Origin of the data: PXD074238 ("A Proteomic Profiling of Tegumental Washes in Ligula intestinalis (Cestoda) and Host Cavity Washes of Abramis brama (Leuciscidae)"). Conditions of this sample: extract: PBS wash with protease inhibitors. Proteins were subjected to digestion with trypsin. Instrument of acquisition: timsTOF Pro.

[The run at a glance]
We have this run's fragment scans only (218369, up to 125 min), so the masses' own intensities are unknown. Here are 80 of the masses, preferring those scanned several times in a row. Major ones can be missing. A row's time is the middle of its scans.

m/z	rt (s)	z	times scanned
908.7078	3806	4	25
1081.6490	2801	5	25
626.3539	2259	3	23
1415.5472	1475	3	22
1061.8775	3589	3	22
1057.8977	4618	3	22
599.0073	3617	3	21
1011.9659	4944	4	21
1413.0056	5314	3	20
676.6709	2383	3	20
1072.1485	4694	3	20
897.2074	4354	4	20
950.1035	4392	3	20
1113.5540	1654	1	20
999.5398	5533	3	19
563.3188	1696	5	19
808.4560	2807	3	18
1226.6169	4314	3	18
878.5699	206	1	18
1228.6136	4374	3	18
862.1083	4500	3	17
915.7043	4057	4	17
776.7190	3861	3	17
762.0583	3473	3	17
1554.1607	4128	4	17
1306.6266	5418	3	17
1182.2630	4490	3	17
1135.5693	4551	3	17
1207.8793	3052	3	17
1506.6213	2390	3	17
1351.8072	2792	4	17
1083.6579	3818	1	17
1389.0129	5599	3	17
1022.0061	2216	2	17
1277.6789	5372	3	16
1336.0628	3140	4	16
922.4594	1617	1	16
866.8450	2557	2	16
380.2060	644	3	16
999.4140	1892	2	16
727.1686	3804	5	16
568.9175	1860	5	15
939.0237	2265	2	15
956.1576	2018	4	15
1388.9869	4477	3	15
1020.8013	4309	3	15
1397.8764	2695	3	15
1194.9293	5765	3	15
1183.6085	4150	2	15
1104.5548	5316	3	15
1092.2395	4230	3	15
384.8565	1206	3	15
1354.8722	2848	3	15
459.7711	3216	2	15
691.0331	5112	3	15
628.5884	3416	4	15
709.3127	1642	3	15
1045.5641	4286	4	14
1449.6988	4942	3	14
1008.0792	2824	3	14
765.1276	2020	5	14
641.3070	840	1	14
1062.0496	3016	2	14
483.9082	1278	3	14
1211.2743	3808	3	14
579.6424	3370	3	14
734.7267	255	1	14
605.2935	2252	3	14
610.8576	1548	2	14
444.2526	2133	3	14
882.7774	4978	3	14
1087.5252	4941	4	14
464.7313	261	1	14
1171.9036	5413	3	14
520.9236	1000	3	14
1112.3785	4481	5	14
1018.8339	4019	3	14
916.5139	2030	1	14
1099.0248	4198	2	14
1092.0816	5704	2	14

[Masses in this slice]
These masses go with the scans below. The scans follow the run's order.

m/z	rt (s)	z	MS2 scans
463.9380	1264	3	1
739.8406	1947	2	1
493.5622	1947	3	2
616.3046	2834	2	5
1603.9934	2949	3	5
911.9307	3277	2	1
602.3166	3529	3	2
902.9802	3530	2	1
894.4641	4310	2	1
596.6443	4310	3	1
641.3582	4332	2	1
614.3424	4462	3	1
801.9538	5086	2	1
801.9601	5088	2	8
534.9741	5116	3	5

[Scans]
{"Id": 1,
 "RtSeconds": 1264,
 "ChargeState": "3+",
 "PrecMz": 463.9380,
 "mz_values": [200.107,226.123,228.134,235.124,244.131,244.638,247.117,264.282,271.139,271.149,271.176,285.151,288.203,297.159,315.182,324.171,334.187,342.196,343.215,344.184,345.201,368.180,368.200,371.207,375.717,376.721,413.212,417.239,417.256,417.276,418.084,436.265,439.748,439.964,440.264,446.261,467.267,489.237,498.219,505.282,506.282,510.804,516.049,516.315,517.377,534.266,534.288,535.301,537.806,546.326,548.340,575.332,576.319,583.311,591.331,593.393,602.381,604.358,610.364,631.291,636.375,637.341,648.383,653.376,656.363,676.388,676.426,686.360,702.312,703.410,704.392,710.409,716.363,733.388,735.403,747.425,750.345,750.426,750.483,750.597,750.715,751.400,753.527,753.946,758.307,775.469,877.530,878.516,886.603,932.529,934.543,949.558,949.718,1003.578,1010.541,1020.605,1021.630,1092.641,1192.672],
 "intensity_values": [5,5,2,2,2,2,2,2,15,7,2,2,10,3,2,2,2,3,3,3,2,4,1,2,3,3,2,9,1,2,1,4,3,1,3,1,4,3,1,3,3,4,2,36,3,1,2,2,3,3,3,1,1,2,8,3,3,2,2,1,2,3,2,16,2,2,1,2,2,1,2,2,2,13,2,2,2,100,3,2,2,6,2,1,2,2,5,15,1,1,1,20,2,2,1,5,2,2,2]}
Fragment assignments:
  288.203 y2
  417.239 y3
  516.315 y4
  653.376 y5
  750.426 y6
  375.717 y6++
  878.516 y7
  949.558 y8
  1020.605 y9
  510.804 y9++
  546.326 y10++
  228.134 b3
  271.176 y2-NH3
  733.388 y6-NH3
  932.529 y8-NH3
  1003.578 y9-NH3
  537.806 y10-NH3++
  271.139 int AGAA
  334.187 int PHV
  576.319 int PHVEI
Peptide candidates:
1. VAGAAAAKPHVEIR, 99%

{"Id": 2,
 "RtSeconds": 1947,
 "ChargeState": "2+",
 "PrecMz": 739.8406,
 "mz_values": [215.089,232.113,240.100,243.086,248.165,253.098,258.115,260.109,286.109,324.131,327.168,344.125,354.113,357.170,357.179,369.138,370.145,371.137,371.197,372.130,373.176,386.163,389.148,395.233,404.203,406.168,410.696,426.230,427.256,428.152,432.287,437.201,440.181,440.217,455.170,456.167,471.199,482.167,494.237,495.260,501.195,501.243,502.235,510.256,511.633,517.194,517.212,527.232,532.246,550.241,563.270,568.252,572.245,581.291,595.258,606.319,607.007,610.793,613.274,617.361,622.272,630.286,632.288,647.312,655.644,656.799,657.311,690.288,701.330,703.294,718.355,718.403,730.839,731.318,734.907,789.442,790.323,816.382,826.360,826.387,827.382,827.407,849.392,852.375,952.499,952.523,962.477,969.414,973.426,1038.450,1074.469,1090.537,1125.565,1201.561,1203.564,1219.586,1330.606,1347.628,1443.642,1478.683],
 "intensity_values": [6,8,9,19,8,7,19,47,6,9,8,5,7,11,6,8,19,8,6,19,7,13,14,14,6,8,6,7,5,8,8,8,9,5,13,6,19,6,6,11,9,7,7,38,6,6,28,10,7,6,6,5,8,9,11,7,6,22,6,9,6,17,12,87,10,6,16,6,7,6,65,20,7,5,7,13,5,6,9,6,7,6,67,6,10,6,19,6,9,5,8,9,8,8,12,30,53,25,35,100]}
Fragment assignments:
  248.165 y2
  395.233 y3
  510.256 y4
  647.312 y5
  718.355 y6
  849.392 y7
  962.477 y8
  1090.537 y9
  1219.586 y10
  1347.628 y11
  260.109 b2
  389.148 b3
  517.212 b4
  630.286 b5
  969.414 b8
  701.330 y6-NH3
  1201.561 y10-H2O
  1330.606 y11-NH3
  371.137 b3-H2O
  372.130 b3-NH3
  613.274 b5-NH3
  232.113 a2
  730.839 precursor-H2O++
  731.318 precursor-NH3++
  1478.683 precursor
  324.131 int AHD
  455.170 int MAHD
  471.199 int AHDF
  502.235 int EQLM
Peptide candidates:
1. MQEQLMAHDFTK, 99%

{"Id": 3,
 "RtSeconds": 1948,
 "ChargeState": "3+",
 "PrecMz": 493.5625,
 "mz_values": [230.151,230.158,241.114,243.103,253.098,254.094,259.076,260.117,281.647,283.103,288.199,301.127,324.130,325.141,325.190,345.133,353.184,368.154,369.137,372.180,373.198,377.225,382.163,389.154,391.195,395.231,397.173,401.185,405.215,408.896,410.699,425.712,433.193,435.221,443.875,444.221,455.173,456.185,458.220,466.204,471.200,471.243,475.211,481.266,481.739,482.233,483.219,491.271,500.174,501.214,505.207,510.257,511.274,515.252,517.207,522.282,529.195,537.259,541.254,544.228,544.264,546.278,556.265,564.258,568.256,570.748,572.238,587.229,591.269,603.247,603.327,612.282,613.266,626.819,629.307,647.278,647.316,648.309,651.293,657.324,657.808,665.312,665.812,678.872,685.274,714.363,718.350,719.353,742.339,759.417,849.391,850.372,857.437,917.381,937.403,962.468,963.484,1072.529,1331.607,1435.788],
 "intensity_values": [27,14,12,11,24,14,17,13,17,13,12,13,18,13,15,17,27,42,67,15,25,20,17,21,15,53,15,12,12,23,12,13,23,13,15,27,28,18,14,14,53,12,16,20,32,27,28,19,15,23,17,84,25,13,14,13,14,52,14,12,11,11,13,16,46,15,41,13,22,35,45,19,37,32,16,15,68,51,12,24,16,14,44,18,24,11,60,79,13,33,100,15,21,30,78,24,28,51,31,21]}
Same neutral mass as scan 2, in a different charge state and at about the same time. The peaks in common include that scan's b3, b4, y3, y4, y5, y6, y7 and y8.
Fragment assignments:
  395.231 y3
  510.257 y4
  647.316 y5
  718.350 y6
  849.391 y7
  962.468 y8
  481.739 y8++
  389.154 b3
  517.207 b4
  230.151 y2-H2O
  377.225 y3-H2O
  629.307 y5-H2O
  1072.529 y9-H2O
  537.259 y9-NH3++
  665.312 y11-H2O++
  665.812 y11-NH3++
  500.174 b4-NH3
  612.282 b5-H2O
  613.266 b5-NH3
  324.130 int AHD
  455.173 int MAHD
  471.200 int AHDF
Peptide candidates:
1. MQEQLMAHDFTK, 99%

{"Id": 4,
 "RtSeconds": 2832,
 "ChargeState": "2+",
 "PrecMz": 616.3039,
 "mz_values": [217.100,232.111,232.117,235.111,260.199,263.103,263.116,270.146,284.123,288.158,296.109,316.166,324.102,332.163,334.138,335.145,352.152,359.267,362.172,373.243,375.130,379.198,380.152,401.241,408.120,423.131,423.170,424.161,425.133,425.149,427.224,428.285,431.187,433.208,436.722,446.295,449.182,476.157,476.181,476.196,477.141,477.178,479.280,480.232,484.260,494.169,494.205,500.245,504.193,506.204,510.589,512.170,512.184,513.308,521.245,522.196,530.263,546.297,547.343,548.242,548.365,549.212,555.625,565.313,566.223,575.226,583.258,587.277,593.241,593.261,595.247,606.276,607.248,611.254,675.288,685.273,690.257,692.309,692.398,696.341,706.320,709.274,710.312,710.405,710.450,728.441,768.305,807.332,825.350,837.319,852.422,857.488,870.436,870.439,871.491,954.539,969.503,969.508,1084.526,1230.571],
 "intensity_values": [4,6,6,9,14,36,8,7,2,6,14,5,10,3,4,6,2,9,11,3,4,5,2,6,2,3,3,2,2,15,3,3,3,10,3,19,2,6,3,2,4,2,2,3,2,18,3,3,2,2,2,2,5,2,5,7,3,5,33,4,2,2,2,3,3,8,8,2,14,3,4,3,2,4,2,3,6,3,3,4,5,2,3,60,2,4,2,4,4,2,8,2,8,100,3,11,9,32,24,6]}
Fragment assignments:
  260.199 y2
  359.267 y3
  446.295 y4
  547.343 y5
  710.405 y6
  870.439 y7
  969.508 y8
  1084.526 y9
  263.103 b2
  362.172 b3
  522.196 b4
  685.273 b5
  428.285 y4-H2O
  692.398 y6-H2O
  852.422 y7-H2O
  504.193 b4-H2O
  768.305 b6-H2O
  235.111 a2
  494.205 a4
  270.146 int TSV-H2O
  288.158 int TSV
  296.109 int C[Carbamidomethyl]Y-CO
  324.102 int C[Carbamidomethyl]Y
  334.138 int YTS-H2O
  352.152 int YTS
  375.130 int DVC[Carbamidomethyl]
  401.241 int TSVL
  423.170 int VC[Carbamidomethyl]Y
  425.149 int C[Carbamidomethyl]YT
  512.184 int C[Carbamidomethyl]YTS
Peptide candidates:
1. FDVC[Carbamidomethyl]YTSVLK, 99%

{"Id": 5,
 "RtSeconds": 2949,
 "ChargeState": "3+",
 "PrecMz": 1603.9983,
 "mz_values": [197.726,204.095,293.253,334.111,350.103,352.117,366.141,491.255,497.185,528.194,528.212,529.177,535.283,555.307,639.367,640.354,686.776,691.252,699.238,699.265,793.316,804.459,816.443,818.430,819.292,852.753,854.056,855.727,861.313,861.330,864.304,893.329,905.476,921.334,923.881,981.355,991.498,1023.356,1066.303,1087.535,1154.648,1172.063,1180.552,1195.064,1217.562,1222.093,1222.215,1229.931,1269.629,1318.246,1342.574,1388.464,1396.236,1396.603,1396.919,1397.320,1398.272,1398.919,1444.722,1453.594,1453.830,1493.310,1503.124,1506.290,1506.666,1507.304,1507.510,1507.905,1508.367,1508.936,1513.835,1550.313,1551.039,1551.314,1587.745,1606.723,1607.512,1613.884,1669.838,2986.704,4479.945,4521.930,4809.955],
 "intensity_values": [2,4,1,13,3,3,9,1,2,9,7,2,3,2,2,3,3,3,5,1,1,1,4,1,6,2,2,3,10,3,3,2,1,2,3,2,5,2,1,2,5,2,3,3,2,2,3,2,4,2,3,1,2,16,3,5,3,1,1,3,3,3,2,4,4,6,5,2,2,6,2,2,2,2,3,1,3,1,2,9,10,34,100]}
Fragment assignments: -
Peptide candidates: no confident match

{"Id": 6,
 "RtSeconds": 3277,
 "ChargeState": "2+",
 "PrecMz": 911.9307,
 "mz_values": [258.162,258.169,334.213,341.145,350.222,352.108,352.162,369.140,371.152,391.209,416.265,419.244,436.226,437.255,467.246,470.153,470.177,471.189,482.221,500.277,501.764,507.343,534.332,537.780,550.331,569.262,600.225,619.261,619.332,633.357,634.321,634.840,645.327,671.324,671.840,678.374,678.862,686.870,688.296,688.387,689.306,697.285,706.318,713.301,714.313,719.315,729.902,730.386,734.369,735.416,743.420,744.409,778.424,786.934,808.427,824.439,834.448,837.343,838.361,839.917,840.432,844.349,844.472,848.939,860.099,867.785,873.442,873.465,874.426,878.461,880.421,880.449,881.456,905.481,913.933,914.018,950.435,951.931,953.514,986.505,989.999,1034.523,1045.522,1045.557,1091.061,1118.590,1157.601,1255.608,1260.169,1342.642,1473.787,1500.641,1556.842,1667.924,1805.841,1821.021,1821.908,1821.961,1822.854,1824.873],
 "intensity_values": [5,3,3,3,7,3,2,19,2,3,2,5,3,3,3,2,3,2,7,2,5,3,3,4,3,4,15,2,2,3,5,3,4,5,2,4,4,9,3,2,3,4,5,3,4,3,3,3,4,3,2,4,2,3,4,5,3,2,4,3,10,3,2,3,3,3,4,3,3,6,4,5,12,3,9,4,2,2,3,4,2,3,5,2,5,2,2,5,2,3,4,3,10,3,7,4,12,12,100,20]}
Fragment assignments:
  419.244 y3
  645.327 y5
  873.442 y7
  986.505 y8
  671.324 y11++
  369.140 b3
  482.221 b4
  569.262 b5
  706.318 b6
  837.343 b7
  950.435 b8
  352.108 b3-NH3
  688.296 b6-H2O
  341.145 a3
  1822.854 precursor
Peptide candidates:
1. [Formyl]-NPEISHMLNNPELMR, 40%

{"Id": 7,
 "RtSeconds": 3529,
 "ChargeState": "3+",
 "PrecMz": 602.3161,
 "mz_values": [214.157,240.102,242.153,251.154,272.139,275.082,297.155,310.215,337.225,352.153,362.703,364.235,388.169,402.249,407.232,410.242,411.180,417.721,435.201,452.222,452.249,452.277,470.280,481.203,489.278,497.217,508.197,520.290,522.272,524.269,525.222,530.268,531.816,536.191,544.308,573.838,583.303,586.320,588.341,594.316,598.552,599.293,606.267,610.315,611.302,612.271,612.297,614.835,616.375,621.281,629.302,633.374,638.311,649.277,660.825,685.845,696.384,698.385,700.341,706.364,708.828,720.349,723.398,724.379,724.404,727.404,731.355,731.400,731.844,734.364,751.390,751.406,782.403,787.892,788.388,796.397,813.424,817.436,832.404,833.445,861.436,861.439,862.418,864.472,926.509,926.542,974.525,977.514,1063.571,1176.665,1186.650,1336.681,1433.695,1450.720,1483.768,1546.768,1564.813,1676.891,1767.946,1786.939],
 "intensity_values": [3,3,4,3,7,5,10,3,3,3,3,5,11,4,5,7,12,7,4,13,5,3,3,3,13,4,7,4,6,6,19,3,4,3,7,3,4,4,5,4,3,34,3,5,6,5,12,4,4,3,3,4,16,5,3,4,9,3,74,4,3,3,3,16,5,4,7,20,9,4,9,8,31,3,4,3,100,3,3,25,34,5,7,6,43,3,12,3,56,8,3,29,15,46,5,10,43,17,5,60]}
Fragment assignments:
  452.222 y3
  599.293 y4
  700.341 y5
  813.424 y6
  926.509 y7
  1063.571 y8
  1176.665 y9
  1336.681 y10
  1450.720 y11
  782.403 y12++
  1676.891 y13
  242.153 b2
  629.302 b5
  272.139 y2-NH3
  435.201 y3-NH3
  796.397 y6-NH3
  1433.695 y11-NH3
  1546.768 y12-NH3
  337.225 b3-H2O
  452.249 b4-NH3
  611.302 b5-H2O
  612.271 b5-NH3
  724.379 b6-H2O
  861.439 b7-H2O
  862.418 b7-NH3
  974.525 b8-H2O
  544.308 b9-H2O++
  214.157 a2
  275.082 int NC[Carbamidomethyl]
  364.235 int LHI
  411.180 int C[Carbamidomethyl]LH
  525.222 int NC[Carbamidomethyl]LH
Peptide candidates:
1. QLLNC[Carbamidomethyl]LHIITFYNR, 99%

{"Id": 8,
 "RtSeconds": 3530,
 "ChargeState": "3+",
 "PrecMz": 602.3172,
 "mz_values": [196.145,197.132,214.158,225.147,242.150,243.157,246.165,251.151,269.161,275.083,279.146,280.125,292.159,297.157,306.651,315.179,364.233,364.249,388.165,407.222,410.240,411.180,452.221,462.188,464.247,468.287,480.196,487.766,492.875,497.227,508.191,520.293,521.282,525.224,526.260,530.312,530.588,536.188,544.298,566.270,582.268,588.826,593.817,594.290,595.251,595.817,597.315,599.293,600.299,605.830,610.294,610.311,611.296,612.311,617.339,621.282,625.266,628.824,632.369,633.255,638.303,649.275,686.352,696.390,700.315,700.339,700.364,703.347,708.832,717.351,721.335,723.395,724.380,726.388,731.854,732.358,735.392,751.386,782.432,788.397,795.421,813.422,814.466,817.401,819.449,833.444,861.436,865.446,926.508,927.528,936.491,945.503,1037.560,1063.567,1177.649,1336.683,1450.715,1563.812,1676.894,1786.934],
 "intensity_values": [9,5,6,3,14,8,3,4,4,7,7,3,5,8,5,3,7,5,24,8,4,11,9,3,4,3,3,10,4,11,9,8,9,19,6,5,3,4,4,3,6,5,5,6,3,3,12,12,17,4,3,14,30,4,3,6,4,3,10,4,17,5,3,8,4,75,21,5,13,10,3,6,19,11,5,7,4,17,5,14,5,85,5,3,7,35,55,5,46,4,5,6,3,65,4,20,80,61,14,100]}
The same precursor as scan 7 and at about the same time. Shared peaks include that scan's y4, y5, y6, y7, y8, y10, y11 and y13.
Fragment assignments:
  452.221 y3
  599.293 y4
  700.339 y5
  813.422 y6
  407.222 y6++
  926.508 y7
  1063.567 y8
  588.826 y9++
  1336.683 y10
  1450.715 y11
  1563.812 y12
  1676.894 y13
  242.150 b2
  582.268 y4-NH3
  795.421 y6-H2O
  717.351 y11-NH3++
  611.296 b5-H2O
  724.380 b6-H2O
  861.436 b7-H2O
  487.766 b8-H2O++
  544.298 b9-H2O++
  214.158 a2
  251.151 int LH
  275.083 int NC[Carbamidomethyl]
  364.233 int LHI
  388.165 int LNC[Carbamidomethyl]
  411.180 int C[Carbamidomethyl]LH
  525.224 int NC[Carbamidomethyl]LH
Peptide candidates:
1. QLLNC[Carbamidomethyl]LHIITFYNR, 99%

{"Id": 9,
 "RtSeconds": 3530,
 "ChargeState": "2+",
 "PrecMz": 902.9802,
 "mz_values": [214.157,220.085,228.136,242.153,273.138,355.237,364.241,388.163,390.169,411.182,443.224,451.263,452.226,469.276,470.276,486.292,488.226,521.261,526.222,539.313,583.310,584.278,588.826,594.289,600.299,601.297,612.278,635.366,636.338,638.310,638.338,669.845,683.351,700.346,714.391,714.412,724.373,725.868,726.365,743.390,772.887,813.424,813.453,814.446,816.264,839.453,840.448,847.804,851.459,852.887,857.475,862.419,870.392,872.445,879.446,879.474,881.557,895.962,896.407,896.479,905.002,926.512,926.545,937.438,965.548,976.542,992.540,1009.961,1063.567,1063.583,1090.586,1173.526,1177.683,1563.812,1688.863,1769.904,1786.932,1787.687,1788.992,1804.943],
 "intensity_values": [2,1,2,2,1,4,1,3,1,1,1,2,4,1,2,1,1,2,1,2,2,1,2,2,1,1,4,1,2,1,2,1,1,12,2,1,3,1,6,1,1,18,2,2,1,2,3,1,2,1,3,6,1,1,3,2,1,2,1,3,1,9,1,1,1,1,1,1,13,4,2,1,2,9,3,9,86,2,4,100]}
Same neutral mass as scan 8, at another charge and at about the same time. Shared peaks include scan 8's b2, y3, y5, y6, y7, y8, y9++ and y12.
Fragment assignments:
  452.226 y3
  700.346 y5
  813.424 y6
  926.512 y7
  1063.567 y8
  588.826 y9++
  725.868 y11++
  1563.812 y12
  242.153 b2
  355.237 b3
  469.276 b4
  879.446 b7
  992.540 b8
  451.263 b4-H2O
  612.278 b5-NH3
  724.373 b6-H2O
  862.419 b7-NH3
  214.157 a2
  851.459 a7
  388.163 int LNC[Carbamidomethyl]
  411.182 int C[Carbamidomethyl]LH
Peptide candidates:
1. QLLNC[Carbamidomethyl]LHIITFYNR, 99%

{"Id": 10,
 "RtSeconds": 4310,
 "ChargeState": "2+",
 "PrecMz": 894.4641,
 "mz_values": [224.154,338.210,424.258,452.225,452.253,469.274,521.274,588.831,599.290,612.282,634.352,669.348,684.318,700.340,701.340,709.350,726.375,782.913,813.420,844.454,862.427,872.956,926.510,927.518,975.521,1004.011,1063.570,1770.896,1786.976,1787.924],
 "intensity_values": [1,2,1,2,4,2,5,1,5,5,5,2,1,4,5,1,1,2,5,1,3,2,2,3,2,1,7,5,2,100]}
Compared with scan 7, the neutral mass is about 17.01 Da lighter. Recurring here: scan 7's y3, y4, y5, y6, y7 and y8. Shifted by that mass: scan 7's b5 to 612.282.
Fragment assignments:
  452.225 y3
  599.290 y4
  700.340 y5
  813.420 y6
  926.510 y7
  1063.570 y8
  588.831 y9++
  338.210 b3
  452.253 b4
  612.282 b5
  862.427 b7
  975.521 b8
  424.258 a4
  1787.924 precursor
Peptide candidates:
1. [Gln->pyro-Glu]-QLLNC[Carbamidomethyl]LHIITFYNR, 99%

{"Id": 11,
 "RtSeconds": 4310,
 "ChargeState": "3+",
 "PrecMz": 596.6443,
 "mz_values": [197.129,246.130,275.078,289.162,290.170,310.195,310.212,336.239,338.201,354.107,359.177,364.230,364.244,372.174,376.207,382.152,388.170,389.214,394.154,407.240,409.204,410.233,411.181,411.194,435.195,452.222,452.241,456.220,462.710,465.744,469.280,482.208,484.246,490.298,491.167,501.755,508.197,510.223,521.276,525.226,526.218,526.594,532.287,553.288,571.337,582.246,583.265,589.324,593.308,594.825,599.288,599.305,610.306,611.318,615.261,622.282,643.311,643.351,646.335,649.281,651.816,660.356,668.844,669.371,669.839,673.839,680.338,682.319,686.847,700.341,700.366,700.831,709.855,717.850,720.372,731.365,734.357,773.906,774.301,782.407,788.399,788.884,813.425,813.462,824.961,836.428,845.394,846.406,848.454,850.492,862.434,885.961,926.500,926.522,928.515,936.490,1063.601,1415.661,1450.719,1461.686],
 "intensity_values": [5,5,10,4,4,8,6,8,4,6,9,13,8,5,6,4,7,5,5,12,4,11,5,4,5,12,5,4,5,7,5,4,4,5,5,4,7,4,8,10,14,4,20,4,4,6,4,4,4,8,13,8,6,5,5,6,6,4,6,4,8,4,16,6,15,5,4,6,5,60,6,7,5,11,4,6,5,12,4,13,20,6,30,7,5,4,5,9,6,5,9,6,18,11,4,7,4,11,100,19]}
The same neutral mass as scan 10, in a different charge state and at about the same time. The peaks in common include that scan's b3, b7, y3, y4, y5, y6 and y7.
Fragment assignments:
  289.162 y2
  452.222 y3
  599.288 y4
  700.341 y5
  813.425 y6
  926.500 y7
  532.287 y8++
  1450.719 y11
  484.246 y11+++
  782.407 y12++
  338.201 b3
  862.434 b7
  668.844 b11++
  435.195 y3-NH3
  682.319 y5-H2O
  773.906 y12-NH3++
  845.394 b7-NH3
  660.356 b11-NH3++
  197.129 a2
  310.212 a3
  411.181 int C[Carbamidomethyl]LH
Peptide candidates:
1. [Gln->pyro-Glu]-QLLNC[Carbamidomethyl]LHIITFYNR, 99%

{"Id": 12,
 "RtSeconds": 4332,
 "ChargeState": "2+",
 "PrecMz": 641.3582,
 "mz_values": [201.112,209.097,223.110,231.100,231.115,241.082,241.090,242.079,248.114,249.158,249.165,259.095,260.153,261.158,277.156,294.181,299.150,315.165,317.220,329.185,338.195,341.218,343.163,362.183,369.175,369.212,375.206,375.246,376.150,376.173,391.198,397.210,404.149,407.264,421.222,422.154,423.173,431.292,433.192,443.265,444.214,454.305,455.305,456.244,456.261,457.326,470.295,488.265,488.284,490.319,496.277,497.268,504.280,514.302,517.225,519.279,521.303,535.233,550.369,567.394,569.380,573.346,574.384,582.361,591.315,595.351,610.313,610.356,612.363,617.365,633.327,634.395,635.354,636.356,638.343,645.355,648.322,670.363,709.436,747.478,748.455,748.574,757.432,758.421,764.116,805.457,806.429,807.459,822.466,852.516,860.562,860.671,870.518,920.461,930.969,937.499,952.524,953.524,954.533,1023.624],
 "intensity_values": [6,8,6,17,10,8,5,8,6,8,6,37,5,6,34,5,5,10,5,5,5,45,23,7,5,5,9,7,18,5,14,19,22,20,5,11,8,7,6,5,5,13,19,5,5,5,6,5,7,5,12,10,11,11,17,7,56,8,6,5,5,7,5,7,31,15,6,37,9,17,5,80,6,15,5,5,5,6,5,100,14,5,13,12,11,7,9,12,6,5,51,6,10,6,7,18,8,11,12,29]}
Fragment assignments:
  294.181 y2
  407.264 y3
  521.303 y4
  634.395 y5
  747.478 y6
  860.562 y7
  1023.624 y8
  259.095 b2
  422.154 b3
  535.233 b4
  648.322 b5
  277.156 y2-NH3
  504.280 y4-NH3
  617.365 y5-NH3
  241.082 b2-H2O
  404.149 b3-H2O
  517.225 b4-H2O
  231.100 a2
  261.158 int LF
  341.218 int LLN
  375.206 int NLF
  454.305 int LLLN
  488.284 int LNLF
  519.279 int EYLL
Peptide candidates:
1. EEYLLLNLFK, 99%

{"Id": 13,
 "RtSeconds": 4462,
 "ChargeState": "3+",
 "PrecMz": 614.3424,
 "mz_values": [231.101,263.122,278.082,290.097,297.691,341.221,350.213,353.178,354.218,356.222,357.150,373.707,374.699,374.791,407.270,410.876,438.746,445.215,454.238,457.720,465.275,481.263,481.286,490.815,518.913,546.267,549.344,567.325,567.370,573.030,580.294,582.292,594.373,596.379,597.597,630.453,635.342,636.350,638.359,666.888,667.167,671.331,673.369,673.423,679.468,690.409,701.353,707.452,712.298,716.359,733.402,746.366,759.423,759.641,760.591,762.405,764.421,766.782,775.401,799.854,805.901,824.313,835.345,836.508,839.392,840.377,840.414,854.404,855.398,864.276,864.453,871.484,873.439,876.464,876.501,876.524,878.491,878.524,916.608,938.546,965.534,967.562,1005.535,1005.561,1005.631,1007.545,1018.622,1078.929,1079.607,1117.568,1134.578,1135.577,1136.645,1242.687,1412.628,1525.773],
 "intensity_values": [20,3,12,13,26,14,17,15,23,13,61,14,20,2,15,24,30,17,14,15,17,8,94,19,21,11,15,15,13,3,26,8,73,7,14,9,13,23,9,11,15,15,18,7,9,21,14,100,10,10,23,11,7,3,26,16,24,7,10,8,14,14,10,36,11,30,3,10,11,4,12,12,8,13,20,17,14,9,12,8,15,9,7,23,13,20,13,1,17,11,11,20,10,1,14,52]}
Fragment assignments:
  407.270 y3
  635.342 y5
  876.501 y7
  438.746 y7++
  1005.535 y8
  1134.578 y9
  481.286 b4
  707.452 b6
  965.534 b8
  1117.568 y9-NH3
  350.213 b3-NH3
  690.409 b6-NH3
  341.221 int NLL
  357.150 int QNN
Peptide candidates:
1. [Formyl]-KIPNLLEEIQNNLFK, 20%
2. K[Formyl]IPNLLEEIQNNLFK, 5%
These differ only in where the modification sits.

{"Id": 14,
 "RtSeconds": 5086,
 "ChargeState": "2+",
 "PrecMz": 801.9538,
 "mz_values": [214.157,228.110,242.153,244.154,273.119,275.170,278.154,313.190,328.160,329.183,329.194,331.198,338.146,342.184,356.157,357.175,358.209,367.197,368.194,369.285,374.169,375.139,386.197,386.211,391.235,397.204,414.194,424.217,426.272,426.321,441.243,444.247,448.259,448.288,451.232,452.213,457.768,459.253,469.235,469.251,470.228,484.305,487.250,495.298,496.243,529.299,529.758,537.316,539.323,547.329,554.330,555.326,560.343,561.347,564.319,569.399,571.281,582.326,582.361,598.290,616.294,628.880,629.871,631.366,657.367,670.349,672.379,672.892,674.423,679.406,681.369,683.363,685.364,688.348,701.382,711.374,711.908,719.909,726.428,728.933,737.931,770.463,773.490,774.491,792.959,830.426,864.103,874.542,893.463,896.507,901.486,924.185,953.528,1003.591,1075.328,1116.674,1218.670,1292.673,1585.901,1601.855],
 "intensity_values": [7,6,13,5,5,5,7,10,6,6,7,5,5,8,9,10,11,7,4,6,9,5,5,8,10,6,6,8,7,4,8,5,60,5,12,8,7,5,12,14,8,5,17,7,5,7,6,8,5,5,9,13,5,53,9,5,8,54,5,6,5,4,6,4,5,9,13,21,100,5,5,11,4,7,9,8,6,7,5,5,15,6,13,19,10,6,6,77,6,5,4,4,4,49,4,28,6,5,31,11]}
Fragment assignments: -
Peptide candidates: none found

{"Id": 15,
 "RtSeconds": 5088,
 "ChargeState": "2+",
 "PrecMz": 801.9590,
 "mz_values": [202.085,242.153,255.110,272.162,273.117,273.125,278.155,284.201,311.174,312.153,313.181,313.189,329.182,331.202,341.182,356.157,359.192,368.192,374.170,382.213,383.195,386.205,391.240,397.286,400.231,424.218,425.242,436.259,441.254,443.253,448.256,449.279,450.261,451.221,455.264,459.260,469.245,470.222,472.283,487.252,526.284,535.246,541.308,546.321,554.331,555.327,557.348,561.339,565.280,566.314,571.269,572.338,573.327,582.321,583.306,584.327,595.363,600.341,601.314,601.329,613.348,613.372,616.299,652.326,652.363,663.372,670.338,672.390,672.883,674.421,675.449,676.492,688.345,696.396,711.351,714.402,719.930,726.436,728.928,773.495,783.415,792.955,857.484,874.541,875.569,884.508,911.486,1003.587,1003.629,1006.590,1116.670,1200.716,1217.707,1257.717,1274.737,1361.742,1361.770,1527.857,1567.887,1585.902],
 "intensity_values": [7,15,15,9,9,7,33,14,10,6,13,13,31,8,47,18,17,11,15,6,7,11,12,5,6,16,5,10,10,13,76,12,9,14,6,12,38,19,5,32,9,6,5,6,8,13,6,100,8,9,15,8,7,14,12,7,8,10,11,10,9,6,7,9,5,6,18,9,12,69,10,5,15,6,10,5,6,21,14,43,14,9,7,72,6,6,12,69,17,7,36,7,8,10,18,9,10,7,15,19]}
Fragment assignments: -
Peptide candidates: none found

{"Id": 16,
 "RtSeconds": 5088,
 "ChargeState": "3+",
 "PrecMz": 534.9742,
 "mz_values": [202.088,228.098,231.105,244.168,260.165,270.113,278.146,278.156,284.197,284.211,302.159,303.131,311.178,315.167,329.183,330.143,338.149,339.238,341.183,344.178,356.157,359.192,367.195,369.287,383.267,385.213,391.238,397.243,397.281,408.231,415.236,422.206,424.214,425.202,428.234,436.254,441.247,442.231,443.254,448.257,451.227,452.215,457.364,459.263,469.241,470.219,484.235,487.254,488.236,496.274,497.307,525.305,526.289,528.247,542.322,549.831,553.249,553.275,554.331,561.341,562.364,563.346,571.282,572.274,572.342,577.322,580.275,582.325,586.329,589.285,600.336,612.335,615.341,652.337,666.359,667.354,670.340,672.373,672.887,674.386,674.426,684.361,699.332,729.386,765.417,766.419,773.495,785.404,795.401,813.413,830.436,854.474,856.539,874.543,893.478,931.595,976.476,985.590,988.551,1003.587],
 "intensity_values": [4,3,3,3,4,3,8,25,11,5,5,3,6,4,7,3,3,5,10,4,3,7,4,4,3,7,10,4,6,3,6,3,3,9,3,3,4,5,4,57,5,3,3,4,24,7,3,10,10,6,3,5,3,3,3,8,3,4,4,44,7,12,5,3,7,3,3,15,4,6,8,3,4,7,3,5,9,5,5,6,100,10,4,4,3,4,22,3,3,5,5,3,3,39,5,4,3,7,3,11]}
Fragment assignments: -
Peptide candidates: no reliable match

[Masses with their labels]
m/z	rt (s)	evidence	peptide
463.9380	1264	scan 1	VAGAAAAKPHVEIR
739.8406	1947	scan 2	MQEQLMAHDFTK
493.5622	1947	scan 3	MQEQLMAHDFTK
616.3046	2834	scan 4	FDVC[Carbamidomethyl]YTSVLK
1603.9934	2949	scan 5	unassigned
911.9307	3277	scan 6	[Formyl]-NPEISHMLNNPELMR (only a guess)
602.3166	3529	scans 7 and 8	QLLNC[Carbamidomethyl]LHIITFYNR
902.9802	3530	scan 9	QLLNC[Carbamidomethyl]LHIITFYNR
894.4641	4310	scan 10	[Gln->pyro-Glu]-QLLNC[Carbamidomethyl]LHIITFYNR
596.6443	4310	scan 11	[Gln->pyro-Glu]-QLLNC[Carbamidomethyl]LHIITFYNR
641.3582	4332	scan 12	EEYLLLNLFK
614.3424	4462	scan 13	[Formyl]-KIPNLLEEIQNNLFK (only a guess)
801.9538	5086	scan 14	unassigned
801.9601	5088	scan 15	unassigned
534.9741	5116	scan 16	unassigned